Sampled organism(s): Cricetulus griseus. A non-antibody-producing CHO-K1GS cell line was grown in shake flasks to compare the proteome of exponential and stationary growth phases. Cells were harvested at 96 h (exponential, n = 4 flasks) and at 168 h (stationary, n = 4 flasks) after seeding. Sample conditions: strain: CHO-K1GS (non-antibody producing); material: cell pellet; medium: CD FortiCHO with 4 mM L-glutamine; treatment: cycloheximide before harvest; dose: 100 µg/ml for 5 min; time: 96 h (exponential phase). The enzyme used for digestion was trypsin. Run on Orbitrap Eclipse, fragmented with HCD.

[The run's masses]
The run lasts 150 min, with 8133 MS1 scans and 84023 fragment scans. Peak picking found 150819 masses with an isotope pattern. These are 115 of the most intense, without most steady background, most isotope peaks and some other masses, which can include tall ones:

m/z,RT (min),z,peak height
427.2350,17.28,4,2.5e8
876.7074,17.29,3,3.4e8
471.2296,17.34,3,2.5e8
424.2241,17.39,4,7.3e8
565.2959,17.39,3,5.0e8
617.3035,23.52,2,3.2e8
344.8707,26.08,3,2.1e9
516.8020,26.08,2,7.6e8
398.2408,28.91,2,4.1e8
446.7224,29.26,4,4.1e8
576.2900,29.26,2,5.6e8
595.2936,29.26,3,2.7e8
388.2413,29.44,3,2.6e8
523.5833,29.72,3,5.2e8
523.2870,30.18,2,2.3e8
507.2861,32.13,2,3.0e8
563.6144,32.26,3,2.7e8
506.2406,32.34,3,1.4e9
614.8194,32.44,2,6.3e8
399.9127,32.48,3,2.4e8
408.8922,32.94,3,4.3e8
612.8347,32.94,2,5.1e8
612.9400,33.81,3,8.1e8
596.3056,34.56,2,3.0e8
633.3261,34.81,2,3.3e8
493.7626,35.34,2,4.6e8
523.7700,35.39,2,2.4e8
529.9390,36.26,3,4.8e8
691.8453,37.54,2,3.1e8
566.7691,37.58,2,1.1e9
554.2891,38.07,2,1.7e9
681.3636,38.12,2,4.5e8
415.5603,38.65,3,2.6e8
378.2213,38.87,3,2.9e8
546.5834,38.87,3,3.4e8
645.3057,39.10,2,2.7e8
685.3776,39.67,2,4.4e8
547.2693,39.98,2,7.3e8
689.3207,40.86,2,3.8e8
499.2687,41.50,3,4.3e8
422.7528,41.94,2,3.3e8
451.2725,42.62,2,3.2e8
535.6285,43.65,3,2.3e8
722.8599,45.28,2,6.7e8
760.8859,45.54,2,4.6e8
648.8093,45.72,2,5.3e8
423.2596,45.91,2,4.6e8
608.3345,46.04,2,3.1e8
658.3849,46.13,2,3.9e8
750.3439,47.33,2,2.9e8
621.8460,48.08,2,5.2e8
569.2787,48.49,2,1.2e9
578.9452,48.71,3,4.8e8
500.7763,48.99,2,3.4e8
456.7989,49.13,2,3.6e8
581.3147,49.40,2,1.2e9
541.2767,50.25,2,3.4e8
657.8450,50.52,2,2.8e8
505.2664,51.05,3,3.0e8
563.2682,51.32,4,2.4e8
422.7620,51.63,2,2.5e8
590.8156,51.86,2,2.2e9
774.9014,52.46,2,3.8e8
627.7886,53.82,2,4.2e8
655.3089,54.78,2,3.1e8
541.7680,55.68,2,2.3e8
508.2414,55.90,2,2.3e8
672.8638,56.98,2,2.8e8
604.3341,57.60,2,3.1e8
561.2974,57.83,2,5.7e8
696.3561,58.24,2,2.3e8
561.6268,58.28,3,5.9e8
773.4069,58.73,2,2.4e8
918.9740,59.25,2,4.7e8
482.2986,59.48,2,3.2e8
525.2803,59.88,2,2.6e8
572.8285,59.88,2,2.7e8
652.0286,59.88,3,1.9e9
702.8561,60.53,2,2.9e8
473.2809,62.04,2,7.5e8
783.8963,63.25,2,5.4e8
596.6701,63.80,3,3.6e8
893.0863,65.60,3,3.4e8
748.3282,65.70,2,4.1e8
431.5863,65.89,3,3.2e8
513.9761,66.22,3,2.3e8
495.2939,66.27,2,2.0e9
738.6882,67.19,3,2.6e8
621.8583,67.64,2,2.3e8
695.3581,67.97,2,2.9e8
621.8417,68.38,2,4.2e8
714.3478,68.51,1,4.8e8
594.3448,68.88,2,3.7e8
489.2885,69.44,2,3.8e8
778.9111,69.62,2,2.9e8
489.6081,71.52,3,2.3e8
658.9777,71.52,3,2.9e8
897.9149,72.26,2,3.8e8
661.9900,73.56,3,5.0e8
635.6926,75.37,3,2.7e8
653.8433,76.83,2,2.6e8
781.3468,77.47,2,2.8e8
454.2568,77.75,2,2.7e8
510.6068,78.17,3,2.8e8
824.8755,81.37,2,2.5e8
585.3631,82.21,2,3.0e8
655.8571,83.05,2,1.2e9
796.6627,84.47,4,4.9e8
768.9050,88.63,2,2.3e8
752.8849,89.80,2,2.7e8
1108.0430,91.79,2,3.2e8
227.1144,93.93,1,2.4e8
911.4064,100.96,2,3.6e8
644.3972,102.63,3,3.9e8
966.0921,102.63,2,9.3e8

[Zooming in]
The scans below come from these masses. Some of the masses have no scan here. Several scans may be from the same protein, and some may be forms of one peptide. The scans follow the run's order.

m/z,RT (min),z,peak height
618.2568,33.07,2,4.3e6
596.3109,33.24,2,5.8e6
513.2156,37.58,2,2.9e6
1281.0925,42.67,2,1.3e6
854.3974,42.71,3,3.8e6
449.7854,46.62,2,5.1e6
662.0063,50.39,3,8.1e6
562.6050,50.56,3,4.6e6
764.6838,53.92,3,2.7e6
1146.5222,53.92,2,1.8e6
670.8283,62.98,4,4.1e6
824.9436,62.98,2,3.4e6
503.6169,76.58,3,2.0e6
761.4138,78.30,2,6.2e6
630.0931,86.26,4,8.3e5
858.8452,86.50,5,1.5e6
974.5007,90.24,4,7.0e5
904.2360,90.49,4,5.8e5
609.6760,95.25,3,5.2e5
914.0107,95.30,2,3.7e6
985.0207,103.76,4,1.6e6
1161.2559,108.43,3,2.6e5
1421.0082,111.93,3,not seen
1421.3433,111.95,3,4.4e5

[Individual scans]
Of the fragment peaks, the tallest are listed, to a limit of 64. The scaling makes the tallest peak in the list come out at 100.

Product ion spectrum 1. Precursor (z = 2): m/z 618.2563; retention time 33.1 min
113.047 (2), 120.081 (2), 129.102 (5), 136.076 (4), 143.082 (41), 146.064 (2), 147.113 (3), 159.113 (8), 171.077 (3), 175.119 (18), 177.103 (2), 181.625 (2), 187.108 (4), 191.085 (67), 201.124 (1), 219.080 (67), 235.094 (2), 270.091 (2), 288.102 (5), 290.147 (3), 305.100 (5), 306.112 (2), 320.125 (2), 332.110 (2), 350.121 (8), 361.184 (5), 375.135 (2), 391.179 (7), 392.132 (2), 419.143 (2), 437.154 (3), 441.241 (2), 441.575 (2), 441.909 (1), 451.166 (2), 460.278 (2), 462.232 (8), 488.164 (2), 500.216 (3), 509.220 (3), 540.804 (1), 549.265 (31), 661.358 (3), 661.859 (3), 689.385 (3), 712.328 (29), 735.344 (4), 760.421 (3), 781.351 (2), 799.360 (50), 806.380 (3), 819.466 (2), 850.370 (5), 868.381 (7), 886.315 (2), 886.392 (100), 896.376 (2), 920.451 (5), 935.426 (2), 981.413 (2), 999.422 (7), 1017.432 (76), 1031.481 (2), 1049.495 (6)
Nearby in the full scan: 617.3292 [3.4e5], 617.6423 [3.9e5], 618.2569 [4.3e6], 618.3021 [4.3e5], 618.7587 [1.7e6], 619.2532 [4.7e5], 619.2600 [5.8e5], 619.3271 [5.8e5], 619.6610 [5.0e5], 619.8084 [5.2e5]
Possible sequences:
1) SMMSSYSTADR (99%)
Source protein: Protein SON isoform X2 (Son, A0A9J7JPR0)
Assigned peaks: y8 = 886.392, y9 = 1017.432, a2 = 191.085, b2 = 219.080, y7 = 799.360, y5 = 549.265, y6 = 712.328, y1 = 175.119, y4 = 462.232, b3 = 350.121, y7-H2O^2 = 391.179, y8-H2O = 868.381, y9-H2O = 999.422, internal-MSS-H2O = 288.102, y3 = 361.184, imm(Y) = 136.076, b4 = 437.154, y9^2 = 509.220, y9-H2O^2 = 500.216, y2 = 290.147, b4-H2O = 419.143, b3-H2O = 332.110, y7-H2O = 781.351, internal-MSS = 306.112

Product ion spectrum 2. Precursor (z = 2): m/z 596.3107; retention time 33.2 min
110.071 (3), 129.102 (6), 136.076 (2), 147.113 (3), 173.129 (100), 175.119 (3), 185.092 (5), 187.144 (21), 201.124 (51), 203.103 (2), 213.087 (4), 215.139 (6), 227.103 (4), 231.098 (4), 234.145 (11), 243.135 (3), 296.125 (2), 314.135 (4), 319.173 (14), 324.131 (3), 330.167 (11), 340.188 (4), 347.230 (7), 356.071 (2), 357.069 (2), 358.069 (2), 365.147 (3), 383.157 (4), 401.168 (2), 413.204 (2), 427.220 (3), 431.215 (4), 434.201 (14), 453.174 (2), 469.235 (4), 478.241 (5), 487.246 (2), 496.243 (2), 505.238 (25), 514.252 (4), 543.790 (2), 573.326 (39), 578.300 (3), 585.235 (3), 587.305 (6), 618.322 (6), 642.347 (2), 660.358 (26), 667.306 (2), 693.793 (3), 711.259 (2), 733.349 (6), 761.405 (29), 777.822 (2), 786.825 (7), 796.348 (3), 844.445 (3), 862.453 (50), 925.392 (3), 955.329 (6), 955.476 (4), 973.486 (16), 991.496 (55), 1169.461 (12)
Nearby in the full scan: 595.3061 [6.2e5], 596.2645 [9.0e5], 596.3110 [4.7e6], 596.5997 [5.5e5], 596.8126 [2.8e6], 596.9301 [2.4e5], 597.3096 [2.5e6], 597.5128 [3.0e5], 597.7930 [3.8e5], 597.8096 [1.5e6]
Possible sequences:
1) SLETTSPEISK (99%)
Source protein: Protein SON isoform X2 (Son, A0A9J7JPR0)
Assigned peaks: a2 = 173.129, y9 = 991.496, b2 = 201.124, y8 = 862.453, y5 = 573.326, y7 = 761.405, y6 = 660.358, y9-H2O = 973.486, y2 = 234.145, b3 = 330.167, y3 = 347.230, prec-H2O^2 = 587.305, y1-H2O = 129.102, internal-SP = 185.092, internal-SPE = 314.135, internal-ET-H2O = 213.087, internal-PEI = 340.188, b5-H2O = 514.252, internal-ET = 231.098, internal-PE = 227.103, b4 = 431.215, y1 = 147.113, internal-SPEI = 427.220, y8-H2O = 844.445, internal-LE = 243.135, b4-H2O = 413.204, internal-TT = 203.103, internal-SPE-H2O = 296.125, y10-H2O^2 = 543.790, y6-H2O = 642.347, y9-H2O^2 = 487.246
Probable second peptide in the scan: TLGEHEEEEDLADSGR/3 at m/z 596.26, with y1 = 175.119, b2 = 215.139, y3 = 319.173, y4 = 434.201, y5 = 505.238, y6 = 618.322, b6 = 667.306, y7 = 733.349, b7 = 796.348, b8 = 925.392, b10 = 1169.461

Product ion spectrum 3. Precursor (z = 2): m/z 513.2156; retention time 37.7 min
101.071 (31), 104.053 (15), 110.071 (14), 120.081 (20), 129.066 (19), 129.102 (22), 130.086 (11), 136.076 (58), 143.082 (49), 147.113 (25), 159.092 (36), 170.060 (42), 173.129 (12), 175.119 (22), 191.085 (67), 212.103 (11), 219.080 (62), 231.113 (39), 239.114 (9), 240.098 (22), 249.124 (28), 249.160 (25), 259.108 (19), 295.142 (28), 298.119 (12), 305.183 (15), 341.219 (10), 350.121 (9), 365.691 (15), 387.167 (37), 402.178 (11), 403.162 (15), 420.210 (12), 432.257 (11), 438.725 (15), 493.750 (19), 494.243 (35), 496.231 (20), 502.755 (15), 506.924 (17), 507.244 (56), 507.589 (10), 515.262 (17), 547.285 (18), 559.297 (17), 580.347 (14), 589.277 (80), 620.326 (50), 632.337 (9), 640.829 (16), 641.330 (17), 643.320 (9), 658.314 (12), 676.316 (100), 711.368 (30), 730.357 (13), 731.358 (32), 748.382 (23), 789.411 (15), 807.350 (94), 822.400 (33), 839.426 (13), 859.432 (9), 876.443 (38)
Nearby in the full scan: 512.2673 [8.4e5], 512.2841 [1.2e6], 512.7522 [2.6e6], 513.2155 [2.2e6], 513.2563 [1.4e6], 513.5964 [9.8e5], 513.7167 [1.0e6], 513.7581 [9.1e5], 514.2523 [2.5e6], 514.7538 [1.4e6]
Possible sequences:
1) SMMSPMADR (99%)
Source protein: Protein SON isoform X2 (Son, A0A9J7JPR0)
Assigned peaks: y6 = 676.316, y7 = 807.350, y5 = 589.277, a2 = 191.085, b2 = 219.080, internal-SPMA = 387.167, y5^2 = 295.142, y1 = 175.119, imm(M) = 104.053, b3 = 350.121
Probable second peptide in the scan: EFQLSDSAK/2 at m/z 512.75, with y1 = 147.113, y3 = 305.183, y4 = 420.210, y5 = 507.244, y6 = 620.326, y7 = 748.382

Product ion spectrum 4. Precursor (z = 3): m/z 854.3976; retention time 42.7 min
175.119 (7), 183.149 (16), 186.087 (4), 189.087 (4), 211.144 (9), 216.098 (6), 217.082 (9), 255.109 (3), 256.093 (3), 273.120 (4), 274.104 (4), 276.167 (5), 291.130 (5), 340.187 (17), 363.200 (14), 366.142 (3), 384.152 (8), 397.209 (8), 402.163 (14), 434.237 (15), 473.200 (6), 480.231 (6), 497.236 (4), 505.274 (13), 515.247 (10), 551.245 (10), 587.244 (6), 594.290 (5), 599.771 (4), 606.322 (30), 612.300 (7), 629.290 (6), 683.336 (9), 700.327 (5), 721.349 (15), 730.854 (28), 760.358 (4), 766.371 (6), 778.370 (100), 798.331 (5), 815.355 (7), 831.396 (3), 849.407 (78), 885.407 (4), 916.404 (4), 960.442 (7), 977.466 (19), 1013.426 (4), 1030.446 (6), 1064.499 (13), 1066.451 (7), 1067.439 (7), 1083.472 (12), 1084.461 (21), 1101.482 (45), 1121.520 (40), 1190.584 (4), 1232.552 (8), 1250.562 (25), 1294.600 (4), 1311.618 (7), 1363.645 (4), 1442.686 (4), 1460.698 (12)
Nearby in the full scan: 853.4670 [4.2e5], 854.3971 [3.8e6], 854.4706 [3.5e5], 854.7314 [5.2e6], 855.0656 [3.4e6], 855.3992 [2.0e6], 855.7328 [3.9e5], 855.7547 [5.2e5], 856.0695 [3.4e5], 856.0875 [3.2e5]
Possible sequences:
1) SEGQLNGETNAPIEGSQAGDTAASTR (99%)
Source protein: Protein SON isoform X2 (Son, A0A9J7JPR0)
Assigned peaks: y8 = 778.370, y9 = 849.407, b11 = 1101.482, y12 = 1121.520, y6 = 606.322, y15^2 = 730.854, y13 = 1250.562, b11-NH3 = 1084.461, y10 = 977.466, internal-PIE = 340.187, internal-PI-CO = 183.149, y4 = 434.237, y7 = 721.349, y3 = 363.200, b4 = 402.163, y11 = 1064.499, y5 = 505.274, y15 = 1460.698, b11-H2O = 1083.472, b5 = 515.247, b2 = 217.082, internal-PI = 211.144, b4-H2O = 384.152, internal-PIEG = 397.209, y13-H2O = 1232.552, y10-NH3 = 960.442, internal-PIEGSQ = 612.300, b8 = 815.355, y1 = 175.119, b13 = 1311.618, internal-TN = 216.098, b6 = 629.290, b10 = 1030.446, y16^2 = 766.371, y10-H2O^2 = 480.231, y2 = 276.167, b8-NH3 = 798.331, a2 = 189.087, internal-GSQ = 273.120, b13-NH3 = 1294.600, y8-H2O = 760.358, y14 = 1363.645, y15-H2O = 1442.686, b5-H2O = 497.236, b3 = 274.104, b10-NH3 = 1013.426, b9 = 916.404, internal-GQ = 186.087, y9-H2O = 831.396, internal-GSQ-H2O = 255.109, b3-H2O = 256.093

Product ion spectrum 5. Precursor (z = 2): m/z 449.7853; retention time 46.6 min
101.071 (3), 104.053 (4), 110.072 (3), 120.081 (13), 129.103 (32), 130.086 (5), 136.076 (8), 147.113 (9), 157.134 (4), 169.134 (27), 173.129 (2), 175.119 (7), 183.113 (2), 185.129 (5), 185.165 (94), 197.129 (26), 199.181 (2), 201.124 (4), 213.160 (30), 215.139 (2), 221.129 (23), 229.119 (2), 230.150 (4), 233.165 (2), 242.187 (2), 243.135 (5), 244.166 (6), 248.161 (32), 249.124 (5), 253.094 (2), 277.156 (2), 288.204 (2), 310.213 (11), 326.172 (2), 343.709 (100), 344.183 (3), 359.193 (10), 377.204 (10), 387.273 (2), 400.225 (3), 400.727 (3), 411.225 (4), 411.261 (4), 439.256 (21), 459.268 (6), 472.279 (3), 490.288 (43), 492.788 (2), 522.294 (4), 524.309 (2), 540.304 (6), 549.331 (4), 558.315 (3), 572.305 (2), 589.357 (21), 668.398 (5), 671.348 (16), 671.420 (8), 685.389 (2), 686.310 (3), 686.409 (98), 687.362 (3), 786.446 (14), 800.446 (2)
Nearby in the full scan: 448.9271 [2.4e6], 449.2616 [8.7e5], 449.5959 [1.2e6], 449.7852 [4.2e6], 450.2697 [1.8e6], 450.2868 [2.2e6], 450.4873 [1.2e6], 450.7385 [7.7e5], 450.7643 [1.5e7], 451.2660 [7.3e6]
Possible sequences:
1) VLPVIETK (99%)
Source protein: Protein SON isoform X2 (Son, A0A9J7JPR0)
Assigned peaks: y6^2 = 343.709, y6 = 686.409, a2 = 185.165, y4 = 490.288, y2 = 248.161, y1-H2O = 129.103, b2 = 213.160, internal-PV-CO = 169.134, internal-PV = 197.129, y5 = 589.357, internal-PVIE = 439.256, b3 = 310.213, y3 = 377.204, y3-H2O = 359.193, y1 = 147.113, internal-PVIET = 540.304, internal-IE = 243.135, y1-NH3 = 130.086, y6-H2O = 668.398, y2-H2O = 230.150, internal-IET = 344.183, y4-H2O = 472.279, internal-IE-CO = 215.139, internal-IET-H2O = 326.172

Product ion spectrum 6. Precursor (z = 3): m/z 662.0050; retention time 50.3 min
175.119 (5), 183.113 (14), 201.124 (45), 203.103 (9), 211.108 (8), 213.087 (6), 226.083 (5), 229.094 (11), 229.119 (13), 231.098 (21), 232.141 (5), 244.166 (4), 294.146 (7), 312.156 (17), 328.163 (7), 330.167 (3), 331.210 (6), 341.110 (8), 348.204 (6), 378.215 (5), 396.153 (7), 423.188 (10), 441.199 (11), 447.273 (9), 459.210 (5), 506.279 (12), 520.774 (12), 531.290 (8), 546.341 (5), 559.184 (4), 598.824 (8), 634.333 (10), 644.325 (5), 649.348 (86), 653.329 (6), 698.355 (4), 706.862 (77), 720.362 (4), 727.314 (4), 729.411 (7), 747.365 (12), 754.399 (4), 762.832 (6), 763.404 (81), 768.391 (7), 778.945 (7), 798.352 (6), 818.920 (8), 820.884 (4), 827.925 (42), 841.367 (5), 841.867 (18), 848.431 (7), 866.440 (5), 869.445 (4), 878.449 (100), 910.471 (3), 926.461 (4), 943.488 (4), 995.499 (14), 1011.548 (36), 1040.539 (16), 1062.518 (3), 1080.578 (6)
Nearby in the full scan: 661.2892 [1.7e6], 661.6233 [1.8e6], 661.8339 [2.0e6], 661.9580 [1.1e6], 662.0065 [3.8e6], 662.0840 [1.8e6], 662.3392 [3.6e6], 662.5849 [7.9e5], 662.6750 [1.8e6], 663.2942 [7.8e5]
Possible sequences:
1) EVTELDTRPPVSEAEVGR (99%)
Source protein: Protein SON isoform X2 (Son, A0A9J7JPR0)
Assigned peaks: y16^2 = 878.449, y12^2 = 649.348, y14^2 = 763.404, y13^2 = 706.862, a2 = 201.124, y15^2 = 827.925, internal-TE = 231.098, b3-H2O = 312.156, y10 = 1040.539, b2 = 229.119, y10^2 = 520.774, y7 = 747.365, b4-H2O = 441.199, internal-TE-CO = 203.103, y11^2 = 598.824, b2-H2O = 211.108, y5 = 531.290, y15-H2O^2 = 818.920, y3 = 331.210, internal-TE-H2O = 213.087, y2 = 232.141, b4 = 459.210, y1 = 175.119, b8-H2O = 926.461, y13-NH3^2 = 698.355, y9 = 943.488, y16-H2O^2 = 869.445, y14-H2O^2 = 754.399, b3 = 330.167

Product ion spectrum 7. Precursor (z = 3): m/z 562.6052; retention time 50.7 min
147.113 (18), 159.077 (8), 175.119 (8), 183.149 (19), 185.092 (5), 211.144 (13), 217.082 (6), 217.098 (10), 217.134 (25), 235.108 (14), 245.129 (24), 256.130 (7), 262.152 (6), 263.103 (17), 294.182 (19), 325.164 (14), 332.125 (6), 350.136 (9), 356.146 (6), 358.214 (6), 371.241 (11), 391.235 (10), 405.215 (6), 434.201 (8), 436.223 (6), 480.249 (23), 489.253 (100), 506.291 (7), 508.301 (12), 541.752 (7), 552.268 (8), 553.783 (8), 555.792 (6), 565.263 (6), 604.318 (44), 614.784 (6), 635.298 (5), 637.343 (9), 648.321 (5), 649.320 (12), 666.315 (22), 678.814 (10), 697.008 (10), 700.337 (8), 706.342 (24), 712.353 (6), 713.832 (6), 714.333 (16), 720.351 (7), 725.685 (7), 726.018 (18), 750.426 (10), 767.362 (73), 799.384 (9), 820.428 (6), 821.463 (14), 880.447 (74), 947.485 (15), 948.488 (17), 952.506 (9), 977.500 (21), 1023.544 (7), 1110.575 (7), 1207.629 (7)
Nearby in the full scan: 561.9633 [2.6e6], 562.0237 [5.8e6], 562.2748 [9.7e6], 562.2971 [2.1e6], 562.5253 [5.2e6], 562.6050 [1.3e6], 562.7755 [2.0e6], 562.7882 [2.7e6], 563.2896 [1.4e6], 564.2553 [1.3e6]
Possible sequences:
1) FDSEPSAMALEHPVR (99%)
Source protein: Protein SON isoform X2 (Son, A0A9J7JPR0)
Assigned peaks: y11^2 = 604.318, b2 = 263.103, y7 = 821.463, a2 = 235.108, y4 = 508.301, y3 = 371.241, y6 = 750.426, y5 = 637.343, y8 = 952.506, b3 = 350.136, y1 = 175.119, y10 = 1110.575, y11 = 1207.629, y9 = 1023.544, internal-PSA = 256.130, b3-H2O = 332.125, y10^2 = 555.792, y13^2 = 712.353
Probable second peptide in the scan: ASFNHFDKDHVGALGPEEFK/4 at m/z 562.02, with y1 = 147.113, b2 = 159.077, y2 = 294.182, y4 = 552.268, y5 = 649.320, y6 = 706.342, y9 = 947.485

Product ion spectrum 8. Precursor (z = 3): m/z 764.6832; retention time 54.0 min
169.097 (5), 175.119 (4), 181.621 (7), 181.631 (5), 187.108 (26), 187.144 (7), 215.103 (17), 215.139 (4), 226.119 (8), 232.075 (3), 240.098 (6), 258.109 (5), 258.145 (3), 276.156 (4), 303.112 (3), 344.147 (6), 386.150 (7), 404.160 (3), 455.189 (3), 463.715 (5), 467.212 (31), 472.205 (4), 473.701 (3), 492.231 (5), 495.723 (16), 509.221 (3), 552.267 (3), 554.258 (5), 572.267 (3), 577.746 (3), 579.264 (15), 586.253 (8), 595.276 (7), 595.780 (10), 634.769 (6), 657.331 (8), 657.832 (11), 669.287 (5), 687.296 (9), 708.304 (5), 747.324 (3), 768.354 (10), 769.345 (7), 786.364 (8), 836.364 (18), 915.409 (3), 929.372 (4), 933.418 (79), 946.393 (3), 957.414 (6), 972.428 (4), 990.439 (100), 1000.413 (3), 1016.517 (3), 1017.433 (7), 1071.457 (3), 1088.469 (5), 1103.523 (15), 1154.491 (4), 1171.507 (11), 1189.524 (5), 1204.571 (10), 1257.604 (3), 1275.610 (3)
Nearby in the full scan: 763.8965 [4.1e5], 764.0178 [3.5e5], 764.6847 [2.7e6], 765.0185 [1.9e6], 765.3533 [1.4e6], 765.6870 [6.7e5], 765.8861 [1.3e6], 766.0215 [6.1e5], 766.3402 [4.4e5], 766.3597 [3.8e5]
Possible sequences:
1) DVEQNTVC[Carbamidomethyl]AATIGPAGESSEEK (99%)
Source protein: Protein SON isoform X2 (Son, A0A9J7JPR0)
Assigned peaks: y10 = 990.439, y9 = 933.418, y9^2 = 467.212, a2 = 187.108, y8 = 836.364, b2 = 215.103, y10^2 = 495.723, y11 = 1103.523, y5 = 579.264, b11-H2O = 1171.507, y12 = 1204.571, b7-H2O = 768.354, b6 = 687.296, b7 = 786.364, b5 = 586.253, internal-GPA = 226.119, b7-NH3 = 769.345, b9 = 1017.433, internal-TI-CO = 187.144, internal-EQ-H2O = 240.098, b3 = 344.147, y4 = 492.231, y6 = 708.304, internal-EQ = 258.109, b11 = 1189.524, b10 = 1088.469, internal-PA = 169.097, b6-H2O = 669.287, y10-H2O = 972.428, internal-TI = 215.139, b8-NH3 = 929.372, y2 = 276.156, b4 = 472.205, y9-H2O = 915.409, internal-C[Carbamidomethyl]AA = 303.112, b8 = 946.393, y2-H2O = 258.145, internal-C[Carbamidomethyl]A = 232.075, y11^2 = 552.267, y13 = 1275.610, y7-H2O = 747.324, internal-C[Carbamidomethyl]AAT = 404.160, b9-NH3 = 1000.413, y13-H2O = 1257.604

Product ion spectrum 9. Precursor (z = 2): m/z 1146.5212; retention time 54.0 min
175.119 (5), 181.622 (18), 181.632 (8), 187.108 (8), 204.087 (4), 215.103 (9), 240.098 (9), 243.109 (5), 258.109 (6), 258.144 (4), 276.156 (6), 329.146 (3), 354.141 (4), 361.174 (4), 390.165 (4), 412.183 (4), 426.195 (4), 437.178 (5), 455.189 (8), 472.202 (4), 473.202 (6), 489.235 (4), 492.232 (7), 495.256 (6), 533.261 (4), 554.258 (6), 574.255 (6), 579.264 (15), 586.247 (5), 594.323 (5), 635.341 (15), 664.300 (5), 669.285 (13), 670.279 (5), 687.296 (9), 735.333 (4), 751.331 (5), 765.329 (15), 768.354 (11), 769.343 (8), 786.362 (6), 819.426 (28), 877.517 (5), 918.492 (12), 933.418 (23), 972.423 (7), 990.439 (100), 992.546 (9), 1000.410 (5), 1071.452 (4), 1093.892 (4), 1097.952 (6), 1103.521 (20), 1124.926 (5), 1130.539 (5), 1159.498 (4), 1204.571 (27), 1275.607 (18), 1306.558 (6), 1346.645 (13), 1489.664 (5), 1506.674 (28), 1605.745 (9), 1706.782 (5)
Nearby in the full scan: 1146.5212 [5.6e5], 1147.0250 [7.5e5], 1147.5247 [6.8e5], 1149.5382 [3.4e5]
The same neutral mass as scan 8, at another charge and at about the same time. Recurring here: that scan's y2, y4, y5, y9, y10, y11, y12 and y13.
Possible sequences:
1) DVEQNTVC[Carbamidomethyl]AATIGPAGESSEEK (99%)
Source protein: Protein SON isoform X2 (Son, A0A9J7JPR0)
Assigned peaks: y10 = 990.439, y15 = 1506.674, y12 = 1204.571, y9 = 933.418, y11 = 1103.521, y13 = 1275.607, y7 = 765.329, y5 = 579.264, b6-H2O = 669.285, y14 = 1346.645, b7-H2O = 768.354, y16 = 1605.745, b6 = 687.296, b2 = 215.103, internal-EQ-H2O = 240.098, b7-NH3 = 769.343, a2 = 187.108, y4 = 492.232, y10-H2O = 972.423, internal-EQNT = 473.202, internal-EQ = 258.109, b7 = 786.362, y2 = 276.156, internal-QN = 243.109, b9-NH3 = 1000.410, y17 = 1706.782, b5 = 586.247, b4 = 472.202, y2-H2O = 258.144, b10-NH3 = 1071.452

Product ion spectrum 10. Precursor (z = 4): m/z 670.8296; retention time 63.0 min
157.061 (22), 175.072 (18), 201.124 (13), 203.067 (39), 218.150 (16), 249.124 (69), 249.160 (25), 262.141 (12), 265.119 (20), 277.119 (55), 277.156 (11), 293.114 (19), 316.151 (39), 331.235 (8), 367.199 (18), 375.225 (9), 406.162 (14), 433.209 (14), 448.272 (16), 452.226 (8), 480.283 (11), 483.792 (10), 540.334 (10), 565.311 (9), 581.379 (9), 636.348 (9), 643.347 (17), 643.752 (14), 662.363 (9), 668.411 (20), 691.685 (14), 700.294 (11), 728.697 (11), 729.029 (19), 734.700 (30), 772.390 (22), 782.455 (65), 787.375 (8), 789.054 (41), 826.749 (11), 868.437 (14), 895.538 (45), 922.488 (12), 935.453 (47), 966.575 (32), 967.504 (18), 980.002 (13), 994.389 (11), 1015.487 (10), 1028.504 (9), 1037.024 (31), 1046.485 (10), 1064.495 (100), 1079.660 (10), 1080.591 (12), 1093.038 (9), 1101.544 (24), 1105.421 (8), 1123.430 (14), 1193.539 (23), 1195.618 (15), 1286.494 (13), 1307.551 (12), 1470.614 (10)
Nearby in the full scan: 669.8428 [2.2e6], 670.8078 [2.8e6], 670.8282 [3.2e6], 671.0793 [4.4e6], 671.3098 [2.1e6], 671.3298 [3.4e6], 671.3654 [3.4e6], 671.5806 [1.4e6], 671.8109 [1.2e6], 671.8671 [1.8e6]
Possible sequences:
1) SDLYENDYDRNTDLAINSHLIAK (99%)
Source protein: Protein SON isoform X2 (Son, A0A9J7JPR0)
Assigned peaks: y7 = 782.455, y8 = 895.538, y20^3 = 789.054, b3 = 316.151, b2 = 203.067, y9 = 966.575, y18^2 = 1037.024, y19^3 = 734.700, internal-LY-CO = 249.160, y19^2 = 1101.544, internal-YE-CO = 265.119, y6 = 668.411, internal-YE = 293.114, a2 = 175.072, y8^2 = 448.272, y2 = 218.150, y18^3 = 691.685, y2-NH3 = 201.124, y17^2 = 980.002, y16^2 = 922.488, internal-LY = 277.156, y21^3 = 826.749, y10^2 = 540.334, y9^2 = 483.792, y10 = 1079.660, y19-NH3^2 = 1093.038, y5 = 581.379, y18-NH3^2 = 1028.504, y3 = 331.235, internal-INSH = 452.226
Probable second peptide in the scan: FEEYEYLGYK/2 at m/z 670.81, with b2 = 277.119, y3 = 367.199, b3 = 406.162, y4 = 480.283, y5 = 643.347, y6 = 772.390, y7 = 935.453, y8 = 1064.495, y9 = 1193.539

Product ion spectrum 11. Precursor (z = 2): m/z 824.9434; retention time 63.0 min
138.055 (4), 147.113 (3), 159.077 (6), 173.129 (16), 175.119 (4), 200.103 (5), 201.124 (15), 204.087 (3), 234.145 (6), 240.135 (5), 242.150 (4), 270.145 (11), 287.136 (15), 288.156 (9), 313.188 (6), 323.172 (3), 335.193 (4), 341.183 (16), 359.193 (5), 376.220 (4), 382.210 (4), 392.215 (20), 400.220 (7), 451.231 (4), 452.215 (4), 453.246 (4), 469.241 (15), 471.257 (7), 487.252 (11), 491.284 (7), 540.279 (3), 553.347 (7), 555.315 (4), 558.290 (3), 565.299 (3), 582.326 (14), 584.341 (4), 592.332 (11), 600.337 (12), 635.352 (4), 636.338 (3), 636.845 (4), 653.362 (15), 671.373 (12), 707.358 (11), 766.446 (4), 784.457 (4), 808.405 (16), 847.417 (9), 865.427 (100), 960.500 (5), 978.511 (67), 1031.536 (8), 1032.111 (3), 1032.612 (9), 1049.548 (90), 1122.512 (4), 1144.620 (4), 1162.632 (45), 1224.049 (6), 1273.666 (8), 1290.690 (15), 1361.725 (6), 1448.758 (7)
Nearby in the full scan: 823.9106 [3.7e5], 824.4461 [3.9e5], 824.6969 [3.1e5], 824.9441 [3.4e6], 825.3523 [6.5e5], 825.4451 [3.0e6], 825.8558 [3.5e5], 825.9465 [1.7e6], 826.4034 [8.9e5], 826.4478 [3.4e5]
Possible sequences:
1) SLSAQLALGTDTVGTSK (99%)
Source protein: Protein SON isoform X2 (Son, A0A9J7JPR0)
Assigned peaks: y9 = 865.427, y11 = 1049.548, y10 = 978.511, y12 = 1162.632, y4 = 392.215, b4-H2O = 341.183, a2 = 173.129, y8 = 808.405, y13 = 1290.690, b2 = 201.124, b5-H2O = 469.241, b7-H2O = 653.362, internal-SAQ = 287.136, b6-H2O = 582.326, b7 = 671.373, b6 = 600.337, b3-H2O = 270.145, y7 = 707.358, b5 = 487.252, y6 = 592.332, b3 = 288.156, y9-H2O = 847.417, y11-H2O = 1031.536, y13-NH3 = 1273.666, internal-LSAQ = 400.220, y5 = 491.284, y15 = 1448.758, y2 = 234.145, internal-SA = 159.077, y14 = 1361.725, internal-AQL = 313.188, b4 = 359.193, internal-AQ = 200.103, y10-H2O = 960.500, b8-H2O = 766.446, b8 = 784.457, y13-H2O^2 = 636.845, y3 = 335.193, y12-H2O = 1144.620, internal-QL = 242.150, y1 = 147.113

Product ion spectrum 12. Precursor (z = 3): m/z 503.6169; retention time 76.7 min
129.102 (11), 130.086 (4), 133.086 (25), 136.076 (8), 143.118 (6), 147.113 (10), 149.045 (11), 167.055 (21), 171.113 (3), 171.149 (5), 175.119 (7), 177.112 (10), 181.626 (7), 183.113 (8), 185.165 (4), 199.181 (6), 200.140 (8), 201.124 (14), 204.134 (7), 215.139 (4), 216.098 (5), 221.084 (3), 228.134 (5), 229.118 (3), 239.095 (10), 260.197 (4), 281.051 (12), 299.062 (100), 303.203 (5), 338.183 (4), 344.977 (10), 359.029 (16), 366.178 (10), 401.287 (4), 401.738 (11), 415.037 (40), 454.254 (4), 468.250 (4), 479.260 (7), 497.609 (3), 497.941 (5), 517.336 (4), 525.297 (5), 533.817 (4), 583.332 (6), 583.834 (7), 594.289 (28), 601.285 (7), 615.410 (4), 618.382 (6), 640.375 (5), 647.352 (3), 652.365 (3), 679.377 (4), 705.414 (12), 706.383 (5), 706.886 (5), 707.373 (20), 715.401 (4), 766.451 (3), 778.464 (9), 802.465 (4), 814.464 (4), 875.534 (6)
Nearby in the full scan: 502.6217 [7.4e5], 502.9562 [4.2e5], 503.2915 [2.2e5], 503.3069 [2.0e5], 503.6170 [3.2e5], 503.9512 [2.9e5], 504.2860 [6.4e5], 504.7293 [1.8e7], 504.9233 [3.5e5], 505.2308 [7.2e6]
Possible sequences:
1) DIHLDLPSTTLVGK (99%)
Source protein: Protein SON isoform X2 (Son, A0A9J7JPR0)
Assigned peaks: b5 = 594.289, b6 = 707.373, a2 = 201.124, y7 = 705.414, y8^2 = 401.738, y1-H2O = 129.102, y1 = 147.113, b3 = 366.178, y2 = 204.134, b4 = 479.260, y6 = 618.382, prec-NH3^3 = 497.941, y3 = 303.203, y5 = 517.336, a6 = 679.377, y8 = 802.465, y1-NH3 = 130.086, a3 = 338.183, b2 = 229.118, prec-H2O^3 = 497.609

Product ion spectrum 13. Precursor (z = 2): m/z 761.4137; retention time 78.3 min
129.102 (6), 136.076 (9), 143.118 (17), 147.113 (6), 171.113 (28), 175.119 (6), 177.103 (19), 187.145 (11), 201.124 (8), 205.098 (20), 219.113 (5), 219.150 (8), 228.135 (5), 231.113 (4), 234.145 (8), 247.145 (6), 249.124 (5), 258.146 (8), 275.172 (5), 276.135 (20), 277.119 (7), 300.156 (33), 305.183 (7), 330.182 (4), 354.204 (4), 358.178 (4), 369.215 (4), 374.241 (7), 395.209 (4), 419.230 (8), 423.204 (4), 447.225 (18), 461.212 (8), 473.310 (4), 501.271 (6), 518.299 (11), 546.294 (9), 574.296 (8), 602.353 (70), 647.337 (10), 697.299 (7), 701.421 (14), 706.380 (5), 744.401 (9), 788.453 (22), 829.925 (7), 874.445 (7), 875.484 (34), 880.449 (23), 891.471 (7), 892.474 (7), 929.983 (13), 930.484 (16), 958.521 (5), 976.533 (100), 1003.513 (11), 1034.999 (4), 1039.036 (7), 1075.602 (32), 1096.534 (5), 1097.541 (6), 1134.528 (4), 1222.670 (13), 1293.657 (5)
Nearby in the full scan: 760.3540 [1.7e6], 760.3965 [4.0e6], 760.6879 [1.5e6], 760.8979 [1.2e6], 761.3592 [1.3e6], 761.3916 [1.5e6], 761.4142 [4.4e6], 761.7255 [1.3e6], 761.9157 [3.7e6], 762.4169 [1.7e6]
Possible sequences:
1) GLEFVTSSVPSLASK (99%)
Source protein: Protein SON isoform X2 (Son, A0A9J7JPR0)
Assigned peaks: y10 = 976.533, y6 = 602.353, y9 = 875.484, b3 = 300.156, y11 = 1075.602, b2 = 171.113, y8 = 788.453, b4 = 447.225, a2 = 143.118, y7 = 701.421, y12 = 1222.670, a5 = 518.299, b6 = 647.337, b5 = 546.294, internal-FV-CO = 219.150, internal-VT = 201.124, a4 = 419.230, y2 = 234.145, y3 = 305.183, internal-EF = 277.119, y1 = 147.113, y1-H2O = 129.102, internal-FV = 247.145, internal-EF-CO = 249.124, y10-H2O = 958.521, internal-PSLA = 369.215
Probable second peptide in the scan: DLHMEAPESSYQFGIIGNDR/3 at m/z 760.35, with y1 = 175.119, y4 = 461.212, y5 = 574.296, b6 = 697.299, y7 = 744.401, y8 = 891.471

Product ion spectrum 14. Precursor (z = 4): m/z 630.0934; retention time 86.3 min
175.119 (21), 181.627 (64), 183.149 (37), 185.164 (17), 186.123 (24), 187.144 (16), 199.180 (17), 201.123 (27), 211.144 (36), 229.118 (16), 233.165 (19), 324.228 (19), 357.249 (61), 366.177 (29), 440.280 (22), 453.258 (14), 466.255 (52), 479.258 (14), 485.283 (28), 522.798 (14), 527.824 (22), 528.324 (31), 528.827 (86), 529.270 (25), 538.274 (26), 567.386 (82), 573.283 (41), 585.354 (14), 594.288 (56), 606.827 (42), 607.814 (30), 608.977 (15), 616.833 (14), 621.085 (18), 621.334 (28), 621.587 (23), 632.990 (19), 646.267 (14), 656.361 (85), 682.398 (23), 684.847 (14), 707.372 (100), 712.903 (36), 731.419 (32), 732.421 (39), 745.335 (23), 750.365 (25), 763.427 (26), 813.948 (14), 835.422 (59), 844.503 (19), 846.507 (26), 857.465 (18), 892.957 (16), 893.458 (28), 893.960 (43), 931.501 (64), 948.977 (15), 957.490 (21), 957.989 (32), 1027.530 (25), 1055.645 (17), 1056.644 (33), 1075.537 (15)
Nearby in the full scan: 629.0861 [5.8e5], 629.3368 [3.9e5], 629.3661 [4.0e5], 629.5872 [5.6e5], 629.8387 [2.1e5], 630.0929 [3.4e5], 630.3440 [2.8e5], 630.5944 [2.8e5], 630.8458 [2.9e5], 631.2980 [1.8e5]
Against scan 12, the neutral mass is about 1008.52 Da heavier. Recurring here: that scan's b2, b3, b4, b5 and b6.
Possible sequences:
1) DIHLDLPSTTLVGKDTEDPLPIK (99%)
Source protein: Protein SON isoform X2 (Son, A0A9J7JPR0)
Assigned peaks: b6 = 707.372, y12^2 = 656.361, y5 = 567.386, y3 = 357.249, b5 = 594.288, y11^2 = 606.827, y13^2 = 712.903, b3 = 366.177, a2 = 201.123, y14^2 = 763.427, b10-H2O^2 = 538.274, y9 = 1027.530, internal-LPI = 324.228, y16^2 = 857.465, b2 = 229.118, b10-H2O = 1075.537, b4 = 479.258, y15^2 = 813.948

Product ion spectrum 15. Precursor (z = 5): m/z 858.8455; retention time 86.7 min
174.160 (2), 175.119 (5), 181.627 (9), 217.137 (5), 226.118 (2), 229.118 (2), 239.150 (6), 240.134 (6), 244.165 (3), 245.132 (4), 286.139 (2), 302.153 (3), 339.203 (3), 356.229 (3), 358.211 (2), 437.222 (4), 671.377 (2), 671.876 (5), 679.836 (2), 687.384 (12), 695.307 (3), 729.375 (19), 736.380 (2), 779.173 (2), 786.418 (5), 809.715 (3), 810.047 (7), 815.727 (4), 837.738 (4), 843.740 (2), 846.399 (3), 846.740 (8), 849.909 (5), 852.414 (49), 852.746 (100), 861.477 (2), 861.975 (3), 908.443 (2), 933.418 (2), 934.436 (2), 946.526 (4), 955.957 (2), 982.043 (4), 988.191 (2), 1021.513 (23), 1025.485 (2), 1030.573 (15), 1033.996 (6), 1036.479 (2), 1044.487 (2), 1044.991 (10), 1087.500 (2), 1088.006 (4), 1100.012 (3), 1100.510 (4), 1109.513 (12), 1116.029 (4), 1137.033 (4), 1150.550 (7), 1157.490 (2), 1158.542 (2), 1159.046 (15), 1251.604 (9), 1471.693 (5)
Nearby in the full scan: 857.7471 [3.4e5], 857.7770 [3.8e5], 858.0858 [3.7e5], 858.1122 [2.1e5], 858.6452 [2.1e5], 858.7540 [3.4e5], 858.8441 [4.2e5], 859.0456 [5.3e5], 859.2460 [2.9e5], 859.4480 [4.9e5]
Possible sequences:
1) ESSEDKAVSPPNKETVPDVGYPAGIDEINEADLVRPLLPK isolated at M+1 (90%)
Source protein: Protein SON isoform X2 (Son, A0A9J7JPR0)
Assigned peaks: y19^2 = 1030.573, y19^3 = 687.384, b11-H2O = 1109.513, b20^2 = 1033.996, b16^2 = 849.909, y18^2 = 982.043, y17^2 = 946.526, y15^2 M+1 = 861.975, y2 = 244.165, y15^2 = 861.477, b20-NH3^2 = 1025.485, b9 = 933.418, b18^2 = 955.957

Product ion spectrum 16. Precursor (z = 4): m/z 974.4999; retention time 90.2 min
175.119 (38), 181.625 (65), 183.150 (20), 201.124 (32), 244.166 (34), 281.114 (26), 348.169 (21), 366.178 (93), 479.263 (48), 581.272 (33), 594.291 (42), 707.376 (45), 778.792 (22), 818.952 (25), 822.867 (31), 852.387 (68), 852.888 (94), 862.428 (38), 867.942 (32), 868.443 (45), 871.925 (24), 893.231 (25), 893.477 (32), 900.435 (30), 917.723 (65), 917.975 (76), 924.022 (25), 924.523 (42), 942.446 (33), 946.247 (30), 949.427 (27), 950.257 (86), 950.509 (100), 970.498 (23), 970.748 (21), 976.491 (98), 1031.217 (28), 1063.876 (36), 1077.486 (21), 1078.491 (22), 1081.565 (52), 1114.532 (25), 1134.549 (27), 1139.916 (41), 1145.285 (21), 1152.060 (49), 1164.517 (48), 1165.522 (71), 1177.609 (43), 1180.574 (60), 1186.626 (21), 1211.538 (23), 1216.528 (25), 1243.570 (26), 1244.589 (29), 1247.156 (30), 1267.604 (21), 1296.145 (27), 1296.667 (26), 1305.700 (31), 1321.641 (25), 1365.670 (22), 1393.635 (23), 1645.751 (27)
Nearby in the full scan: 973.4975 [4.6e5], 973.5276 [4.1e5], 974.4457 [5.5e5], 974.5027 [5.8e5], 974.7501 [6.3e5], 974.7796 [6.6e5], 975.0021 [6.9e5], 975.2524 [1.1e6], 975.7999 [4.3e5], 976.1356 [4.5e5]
Relative to scan 14, this peptide measures about 1377.63 Da heavier. Recurring here: that scan's b3, b4, b5 and b6.
Possible sequences:
1) DIHLDLPSTTLVGKDTEDPLPIKESEQTAAVGLS[Phospho]PK (85%)
Source protein: Protein SON isoform X2 (Son, A0A9J7JPR0)
Assigned peaks: b3 = 366.178, y11 = 1180.574, b4 = 479.263, y16^2 M+1 = 868.443, b6 = 707.376, b22-NH3^2 = 1177.609, b5 = 594.291, y18-H3PO4^2 M+1 = 924.523, y2 = 244.166, y5 = 581.272, a2 = 201.124, y16^2 = 867.942, b12 = 1305.700, y18-H3PO4^2 = 924.022, y16-H3PO4^2 = 818.952, y12 = 1267.604, b3-H2O = 348.169

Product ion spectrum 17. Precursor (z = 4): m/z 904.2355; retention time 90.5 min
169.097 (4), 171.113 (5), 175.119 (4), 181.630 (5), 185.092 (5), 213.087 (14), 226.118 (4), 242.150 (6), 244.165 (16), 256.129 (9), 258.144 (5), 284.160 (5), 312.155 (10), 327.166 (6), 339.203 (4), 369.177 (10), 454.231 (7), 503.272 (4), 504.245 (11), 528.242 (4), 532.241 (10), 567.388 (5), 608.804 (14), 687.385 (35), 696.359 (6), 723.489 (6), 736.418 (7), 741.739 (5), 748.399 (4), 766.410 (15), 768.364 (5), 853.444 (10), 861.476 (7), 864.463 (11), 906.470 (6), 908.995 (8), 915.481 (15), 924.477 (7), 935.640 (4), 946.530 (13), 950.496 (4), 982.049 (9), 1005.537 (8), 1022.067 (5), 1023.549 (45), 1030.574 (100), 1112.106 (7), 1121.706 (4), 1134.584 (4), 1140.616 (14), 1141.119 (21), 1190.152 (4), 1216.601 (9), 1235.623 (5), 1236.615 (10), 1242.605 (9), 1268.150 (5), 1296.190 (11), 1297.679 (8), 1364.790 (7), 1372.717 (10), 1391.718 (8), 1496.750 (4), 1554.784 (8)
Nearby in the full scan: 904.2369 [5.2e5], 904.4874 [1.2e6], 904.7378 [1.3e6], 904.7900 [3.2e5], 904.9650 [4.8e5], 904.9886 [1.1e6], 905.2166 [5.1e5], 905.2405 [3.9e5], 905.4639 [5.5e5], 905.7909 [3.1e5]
Possible sequences:
1) AVSPPNKETVPDVGYPAGIDEINEADLVRPLLPK (99%)
Source protein: Protein SON isoform X2 (Son, A0A9J7JPR0)
Assigned peaks: y19^2 = 1030.574, b10 = 1023.549, y19^3 = 687.385, y21^2 M+1 = 1141.119, y2 = 244.165, internal-PD = 213.087, y21^2 = 1140.616, y17^2 = 946.530, y24^2 = 1296.190, y24^3 = 864.463, internal-PDVG = 369.177, internal-PDVGY = 532.241, internal-VPD = 312.155, y18^2 = 982.049, b14 = 1391.718, b15 = 1554.784, b10-H2O = 1005.537, y20^2 = 1112.106, y15^2 = 861.476, y12 = 1364.790, b9-NH3^2 = 454.231, b9 = 924.477, b9-H2O = 906.470, y6 = 723.489, b14^2 = 696.359, internal-AGI = 242.150, y20^3 = 741.739, internal-SP = 185.092, b2 = 171.113, b12 = 1235.623, y19-NH3^2 = 1022.067, internal-VSP = 284.160, b3 = 258.144, y5 = 567.388, internal-PAGI = 339.203, y22^2 = 1190.152, internal-PAG = 226.118, internal-PA = 169.097, y8 = 935.640, y10 = 1121.706, b10-H2O^2 = 503.272

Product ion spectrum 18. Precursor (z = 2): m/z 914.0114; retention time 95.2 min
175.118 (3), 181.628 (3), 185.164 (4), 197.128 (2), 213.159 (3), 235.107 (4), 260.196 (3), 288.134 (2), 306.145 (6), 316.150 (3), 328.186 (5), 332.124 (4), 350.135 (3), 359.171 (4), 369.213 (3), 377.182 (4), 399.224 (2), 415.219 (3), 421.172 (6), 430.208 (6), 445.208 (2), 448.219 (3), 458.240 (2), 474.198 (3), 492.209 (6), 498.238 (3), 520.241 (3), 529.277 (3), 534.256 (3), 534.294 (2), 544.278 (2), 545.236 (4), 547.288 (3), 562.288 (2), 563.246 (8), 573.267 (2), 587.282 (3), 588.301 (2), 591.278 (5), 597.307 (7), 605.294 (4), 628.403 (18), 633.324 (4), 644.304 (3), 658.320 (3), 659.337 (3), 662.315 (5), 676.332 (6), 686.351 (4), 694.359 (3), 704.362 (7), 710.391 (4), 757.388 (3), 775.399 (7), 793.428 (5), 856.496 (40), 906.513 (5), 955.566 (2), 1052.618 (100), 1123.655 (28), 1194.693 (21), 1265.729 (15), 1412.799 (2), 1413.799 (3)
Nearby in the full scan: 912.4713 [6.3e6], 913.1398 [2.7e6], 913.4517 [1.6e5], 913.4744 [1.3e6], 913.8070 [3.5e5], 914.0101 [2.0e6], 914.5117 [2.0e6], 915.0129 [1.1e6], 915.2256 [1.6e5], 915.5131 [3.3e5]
Possible sequences:
1) VLDSFAAAPVPMPTAVLK (99%)
Source protein: Protein SON isoform X2 (Son, A0A9J7JPR0)
Assigned peaks: y10 = 1052.618, y8 = 856.496, y11 = 1123.655, y12 = 1194.693, y6 = 628.403, y13 = 1265.729, b8 = 775.399, internal-PMPTAV = 597.307, b7 = 704.362, internal-SFA = 306.145, internal-DSFA = 421.172, b3 = 328.186, internal-SFAA = 377.182, internal-SF = 235.107, a2 = 185.164, b6 = 633.324, b7-H2O = 686.351, internal-DSF-H2O = 332.124, b2 = 213.159, b8-H2O = 757.388, internal-PTAV = 369.213, internal-PMPTA = 498.238, y2 = 260.196, internal-DSF = 350.135, y14 M+1 = 1413.799, internal-LDS = 316.150, b4 = 415.219, y9 = 955.566, a5 = 534.294, y14 = 1412.799, b5-H2O = 544.278, b5 = 562.288, internal-SFA-H2O = 288.134, internal-PV = 197.128

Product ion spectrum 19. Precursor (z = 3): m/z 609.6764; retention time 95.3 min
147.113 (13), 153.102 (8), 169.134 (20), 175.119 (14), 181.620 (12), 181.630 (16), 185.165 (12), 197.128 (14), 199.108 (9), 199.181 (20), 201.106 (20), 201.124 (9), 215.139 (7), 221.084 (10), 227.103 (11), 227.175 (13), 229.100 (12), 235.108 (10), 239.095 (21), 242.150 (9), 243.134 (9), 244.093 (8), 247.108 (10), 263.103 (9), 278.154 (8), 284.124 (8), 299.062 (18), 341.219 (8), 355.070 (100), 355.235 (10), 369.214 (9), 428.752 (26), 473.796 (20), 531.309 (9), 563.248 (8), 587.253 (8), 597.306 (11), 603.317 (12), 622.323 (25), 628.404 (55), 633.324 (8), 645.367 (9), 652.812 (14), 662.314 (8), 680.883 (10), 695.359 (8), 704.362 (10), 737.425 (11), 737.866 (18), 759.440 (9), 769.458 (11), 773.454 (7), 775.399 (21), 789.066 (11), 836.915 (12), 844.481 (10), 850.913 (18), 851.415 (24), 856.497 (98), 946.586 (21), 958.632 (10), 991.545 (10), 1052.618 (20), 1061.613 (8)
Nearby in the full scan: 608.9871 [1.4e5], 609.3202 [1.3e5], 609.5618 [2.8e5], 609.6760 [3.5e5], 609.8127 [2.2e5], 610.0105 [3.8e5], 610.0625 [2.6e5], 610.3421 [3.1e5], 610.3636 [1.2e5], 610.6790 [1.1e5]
Same neutral mass as scan 18, at another charge and at about the same time. Shared peaks include that scan's b6, b7, b8, y6, y8 and y10.
Possible sequences:
1) VLDSFAAAPVPMPTAVLK (90%)
Source protein: Protein SON isoform X2 (Son, A0A9J7JPR0)
Assigned peaks: y8 = 856.497, y6 = 628.404, y8^2 = 428.752, b8 = 775.399, y10 = 1052.618, y1 = 147.113, a2 = 185.165, internal-PMPTAV = 597.306, b7 = 704.362, y7 = 759.440, internal-PTAV = 369.214, b6 = 633.324

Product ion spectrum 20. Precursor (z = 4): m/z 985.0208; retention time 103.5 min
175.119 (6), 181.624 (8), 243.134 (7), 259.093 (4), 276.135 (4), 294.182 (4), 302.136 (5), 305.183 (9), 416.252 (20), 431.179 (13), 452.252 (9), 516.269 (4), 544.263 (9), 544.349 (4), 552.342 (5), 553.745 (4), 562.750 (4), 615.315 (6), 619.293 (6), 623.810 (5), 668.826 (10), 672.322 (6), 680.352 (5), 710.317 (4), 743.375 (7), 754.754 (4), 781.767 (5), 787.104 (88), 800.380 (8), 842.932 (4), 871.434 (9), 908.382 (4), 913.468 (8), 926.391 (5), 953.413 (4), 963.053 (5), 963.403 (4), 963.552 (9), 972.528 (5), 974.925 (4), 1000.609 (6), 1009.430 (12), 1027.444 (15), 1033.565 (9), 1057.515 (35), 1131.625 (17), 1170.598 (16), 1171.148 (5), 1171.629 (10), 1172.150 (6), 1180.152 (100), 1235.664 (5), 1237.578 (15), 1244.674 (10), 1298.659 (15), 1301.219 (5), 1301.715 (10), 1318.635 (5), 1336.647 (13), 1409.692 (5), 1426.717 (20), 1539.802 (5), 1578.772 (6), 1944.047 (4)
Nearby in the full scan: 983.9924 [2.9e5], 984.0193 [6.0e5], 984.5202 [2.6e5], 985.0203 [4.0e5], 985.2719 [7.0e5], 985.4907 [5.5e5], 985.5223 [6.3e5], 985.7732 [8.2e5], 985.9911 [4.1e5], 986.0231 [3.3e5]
Possible sequences:
1) AFGFSEASETPLVLEPPVGSVEVQESHILETLKPATK (90%)
Source protein: Protein SON isoform X2 (Son, A0A9J7JPR0)
Assigned peaks: y22^2 = 1180.152, y22^3 = 787.104, y4 = 416.252, y21^2 = 1131.625, b12 = 1237.578, b10 = 1027.444, b13 = 1336.647, b10-H2O = 1009.430, y22-NH3^2 = 1171.629, y23^2 = 1244.674, y24^2 M+1 = 1301.715, y19^2 = 1033.565, internal-LE = 243.134, b15 = 1578.772, y9 = 1000.609, y24^2 = 1301.219, internal-PLVLE = 552.342, b13-H2O = 1318.635, y22-H2O^2 = 1171.148, y23-H2O^2 = 1235.664, b9 = 926.391, y21^3 = 754.754, b7 = 710.317, y5 = 544.349, internal-PPV = 294.182, b9-H2O = 908.382, b3 = 276.135
Probable second peptide in the scan: TAEEIQQIWQQYFSAK/2 at m/z 985.49, with b3 = 302.136, y3 = 305.183, b4 = 431.179, y4 = 452.252, b5 = 544.263, y5 = 615.315, b6 = 672.322, y6 = 743.375, b7 = 800.380, y7 = 871.434, b8 = 913.468, y8 = 1057.515, y9 = 1170.598, y10 = 1298.659, y11 = 1426.717, y12 = 1539.802

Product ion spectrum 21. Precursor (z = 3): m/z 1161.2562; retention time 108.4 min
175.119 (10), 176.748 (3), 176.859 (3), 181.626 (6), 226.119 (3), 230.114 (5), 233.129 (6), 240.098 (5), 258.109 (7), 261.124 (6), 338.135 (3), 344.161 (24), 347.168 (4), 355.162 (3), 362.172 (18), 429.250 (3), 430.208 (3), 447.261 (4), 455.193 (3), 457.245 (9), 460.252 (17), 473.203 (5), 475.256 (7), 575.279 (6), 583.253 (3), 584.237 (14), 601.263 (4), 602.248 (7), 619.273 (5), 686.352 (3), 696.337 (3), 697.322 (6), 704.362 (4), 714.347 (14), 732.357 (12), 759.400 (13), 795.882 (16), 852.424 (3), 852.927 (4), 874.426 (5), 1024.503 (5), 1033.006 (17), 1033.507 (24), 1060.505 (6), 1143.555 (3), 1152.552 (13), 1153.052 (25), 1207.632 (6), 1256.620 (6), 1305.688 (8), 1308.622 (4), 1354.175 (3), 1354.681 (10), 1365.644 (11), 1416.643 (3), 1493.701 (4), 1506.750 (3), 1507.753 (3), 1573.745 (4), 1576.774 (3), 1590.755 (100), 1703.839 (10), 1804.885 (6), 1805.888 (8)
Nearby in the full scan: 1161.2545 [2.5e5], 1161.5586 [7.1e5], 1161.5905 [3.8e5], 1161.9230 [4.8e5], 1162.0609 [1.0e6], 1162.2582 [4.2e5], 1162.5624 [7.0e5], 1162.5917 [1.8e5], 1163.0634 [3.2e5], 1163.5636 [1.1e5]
Possible sequences:
1) VLDSFAAAPVPMPTAVLKS[Phospho]PEPVVTMSVEYQK (50%)
Source protein: Protein SON isoform X2 (Son, A0A9J7JPR0), if the peptide is right
Assigned peaks: y15-H3PO4 = 1703.839, b7 = 704.362, y15-H3PO4^2 M+1 = 852.927, y13 M+1 = 1507.753, y12-H2O^2 = 696.337, y15-H3PO4^2 = 852.424, y13 = 1506.750, b7-H2O = 686.352, y24^2 = 1354.175

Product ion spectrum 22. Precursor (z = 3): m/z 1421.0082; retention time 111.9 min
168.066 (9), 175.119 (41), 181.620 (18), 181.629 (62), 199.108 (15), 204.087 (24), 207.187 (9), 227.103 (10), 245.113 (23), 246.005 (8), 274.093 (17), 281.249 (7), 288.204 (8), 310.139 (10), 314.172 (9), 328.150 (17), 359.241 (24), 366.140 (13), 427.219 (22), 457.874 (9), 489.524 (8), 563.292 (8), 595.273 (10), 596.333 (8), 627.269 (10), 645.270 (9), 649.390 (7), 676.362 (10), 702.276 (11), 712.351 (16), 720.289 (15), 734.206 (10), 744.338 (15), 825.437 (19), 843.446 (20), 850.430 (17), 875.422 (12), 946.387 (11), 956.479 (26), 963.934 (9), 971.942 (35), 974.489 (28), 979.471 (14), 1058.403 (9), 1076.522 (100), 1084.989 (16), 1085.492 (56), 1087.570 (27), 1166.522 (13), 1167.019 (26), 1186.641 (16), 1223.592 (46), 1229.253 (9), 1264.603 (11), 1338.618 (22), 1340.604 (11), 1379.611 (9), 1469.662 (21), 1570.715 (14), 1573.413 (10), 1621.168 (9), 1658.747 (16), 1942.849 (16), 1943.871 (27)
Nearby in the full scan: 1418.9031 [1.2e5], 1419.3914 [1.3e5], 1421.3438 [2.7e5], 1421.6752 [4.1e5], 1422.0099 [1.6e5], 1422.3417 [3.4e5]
Possible sequences:
1) VLEASETLMLVSETPTEVYPEPSTSTMDFPESSTTDALR (99%)
Source protein: Protein SON isoform X2 (Son, A0A9J7JPR0)
Assigned peaks: y10 = 1076.522, y11 = 1223.592, y1 = 175.119, y18^2 = 971.942, b9 = 974.489, b10 = 1087.570, b9-H2O = 956.479, y21^2 M+1 = 1167.019, y3 = 359.241, y12 = 1338.618, internal-PTEV = 427.219, y13 = 1469.662, b8 = 843.446, b8-H2O = 825.437, internal-ETP = 328.150, y8 = 850.430, b11 = 1186.641, b7-H2O = 712.351, y20^2 = 1084.989, internal-TP = 199.108, y14 = 1570.715, y9 = 979.471, y21^2 = 1166.522, y6 = 676.362, internal-PE = 227.103, internal-ETP-H2O = 310.139, internal-LEA = 314.172, y2 = 288.204

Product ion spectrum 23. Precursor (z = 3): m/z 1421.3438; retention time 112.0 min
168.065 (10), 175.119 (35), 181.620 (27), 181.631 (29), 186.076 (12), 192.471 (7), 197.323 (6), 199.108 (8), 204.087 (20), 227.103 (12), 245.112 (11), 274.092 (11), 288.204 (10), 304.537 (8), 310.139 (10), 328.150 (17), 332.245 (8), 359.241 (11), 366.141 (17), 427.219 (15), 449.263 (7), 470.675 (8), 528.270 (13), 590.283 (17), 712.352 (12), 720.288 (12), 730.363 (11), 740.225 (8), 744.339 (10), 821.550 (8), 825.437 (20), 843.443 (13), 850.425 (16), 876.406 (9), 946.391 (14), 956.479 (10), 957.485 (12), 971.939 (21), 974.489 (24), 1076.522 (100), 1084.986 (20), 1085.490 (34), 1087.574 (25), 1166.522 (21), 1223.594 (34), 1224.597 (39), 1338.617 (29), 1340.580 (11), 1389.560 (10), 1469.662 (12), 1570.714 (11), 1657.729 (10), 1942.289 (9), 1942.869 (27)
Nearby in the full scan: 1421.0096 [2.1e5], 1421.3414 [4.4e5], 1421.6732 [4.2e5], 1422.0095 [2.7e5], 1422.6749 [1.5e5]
Possible sequences:
1) VLEASETLMLVSETPTEVYPEPSTSTMDFPESSTTDALR isolated at M+1 (90%)
Source protein: Protein SON isoform X2 (Son, A0A9J7JPR0)
Assigned peaks: y10 = 1076.522, y11 M+1 = 1224.597, y1 = 175.119, y20^2 M+1 = 1085.490, y11 = 1223.594, y12 = 1338.617, y18 = 1942.869, b10 = 1087.574, b9 = 974.489, y18^2 = 971.939, y21^2 = 1166.522, y20^2 = 1084.986, b8-H2O = 825.437, internal-PTEVY = 590.283, internal-ETP = 328.150, y8 = 850.425, internal-PTEV = 427.219, b8 = 843.443, y13 = 1469.662, b9-H2O M+1 = 957.485, internal-PE = 227.103, b7-H2O = 712.352, y14 = 1570.714, y3 = 359.241, b7 = 730.363, internal-ETP-H2O = 310.139, y2 = 288.204, b9-H2O = 956.479, y15 = 1657.729, internal-TP = 199.108

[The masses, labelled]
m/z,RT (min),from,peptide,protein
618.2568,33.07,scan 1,SMMSSYSTADR,Son
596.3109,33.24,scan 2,SLETTSPEISK,Son
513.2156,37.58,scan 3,SMMSPMADR,Son
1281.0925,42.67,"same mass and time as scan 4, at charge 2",SEGQLNGETNAPIEGSQAGDTAASTR,Son
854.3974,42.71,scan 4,SEGQLNGETNAPIEGSQAGDTAASTR,Son
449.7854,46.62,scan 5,VLPVIETK,Son
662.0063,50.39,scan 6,EVTELDTRPPVSEAEVGR,Son
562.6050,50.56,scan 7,FDSEPSAMALEHPVR,Son
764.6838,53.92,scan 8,DVEQNTVC[Carbamidomethyl]AATIGPAGESSEEK,Son
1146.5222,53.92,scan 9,DVEQNTVC[Carbamidomethyl]AATIGPAGESSEEK,Son
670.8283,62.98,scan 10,SDLYENDYDRNTDLAINSHLIAK,Son
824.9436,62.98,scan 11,SLSAQLALGTDTVGTSK,Son
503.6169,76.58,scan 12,DIHLDLPSTTLVGK,Son
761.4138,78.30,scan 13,GLEFVTSSVPSLASK,Son
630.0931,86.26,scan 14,DIHLDLPSTTLVGKDTEDPLPIK,Son
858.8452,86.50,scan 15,ESSEDKAVSPPNKETVPDVGYPAGIDEINEADLVRPLLPK isolated at M+1,Son
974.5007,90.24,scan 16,DIHLDLPSTTLVGKDTEDPLPIKESEQTAAVGLS[Phospho]PK,Son
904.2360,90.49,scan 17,AVSPPNKETVPDVGYPAGIDEINEADLVRPLLPK,Son
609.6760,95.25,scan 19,VLDSFAAAPVPMPTAVLK,Son
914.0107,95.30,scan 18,VLDSFAAAPVPMPTAVLK,Son
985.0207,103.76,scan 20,AFGFSEASETPLVLEPPVGSVEVQESHILETLKPATK,Son
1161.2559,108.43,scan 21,VLDSFAAAPVPMPTAVLKS[Phospho]PEPVVTMSVEYQK (uncertain),"Son, if the peptide is right"
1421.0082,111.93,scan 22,VLEASETLMLVSETPTEVYPEPSTSTMDFPESSTTDALR,Son
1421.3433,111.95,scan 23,VLEASETLMLVSETPTEVYPEPSTSTMDFPESSTTDALR isolated at M+1,Son

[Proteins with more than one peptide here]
- Scans 1, 2, 3, 4, 5, 6, 7, 8, 9, 10, 11, 12, 13, 14, 15, 16, 17, 18, 19, 20, 22 and 23: 19 peptides of Protein SON isoform X2 (Son, A0A9J7JPR0). These scans cover residues 29-54, 158-209, 240-257, 276-286, 297-335, 1070-1078, 1088-1098, 1546-1648 and 1686-1761 of its 2480 residues. Scan 21 may belong here too.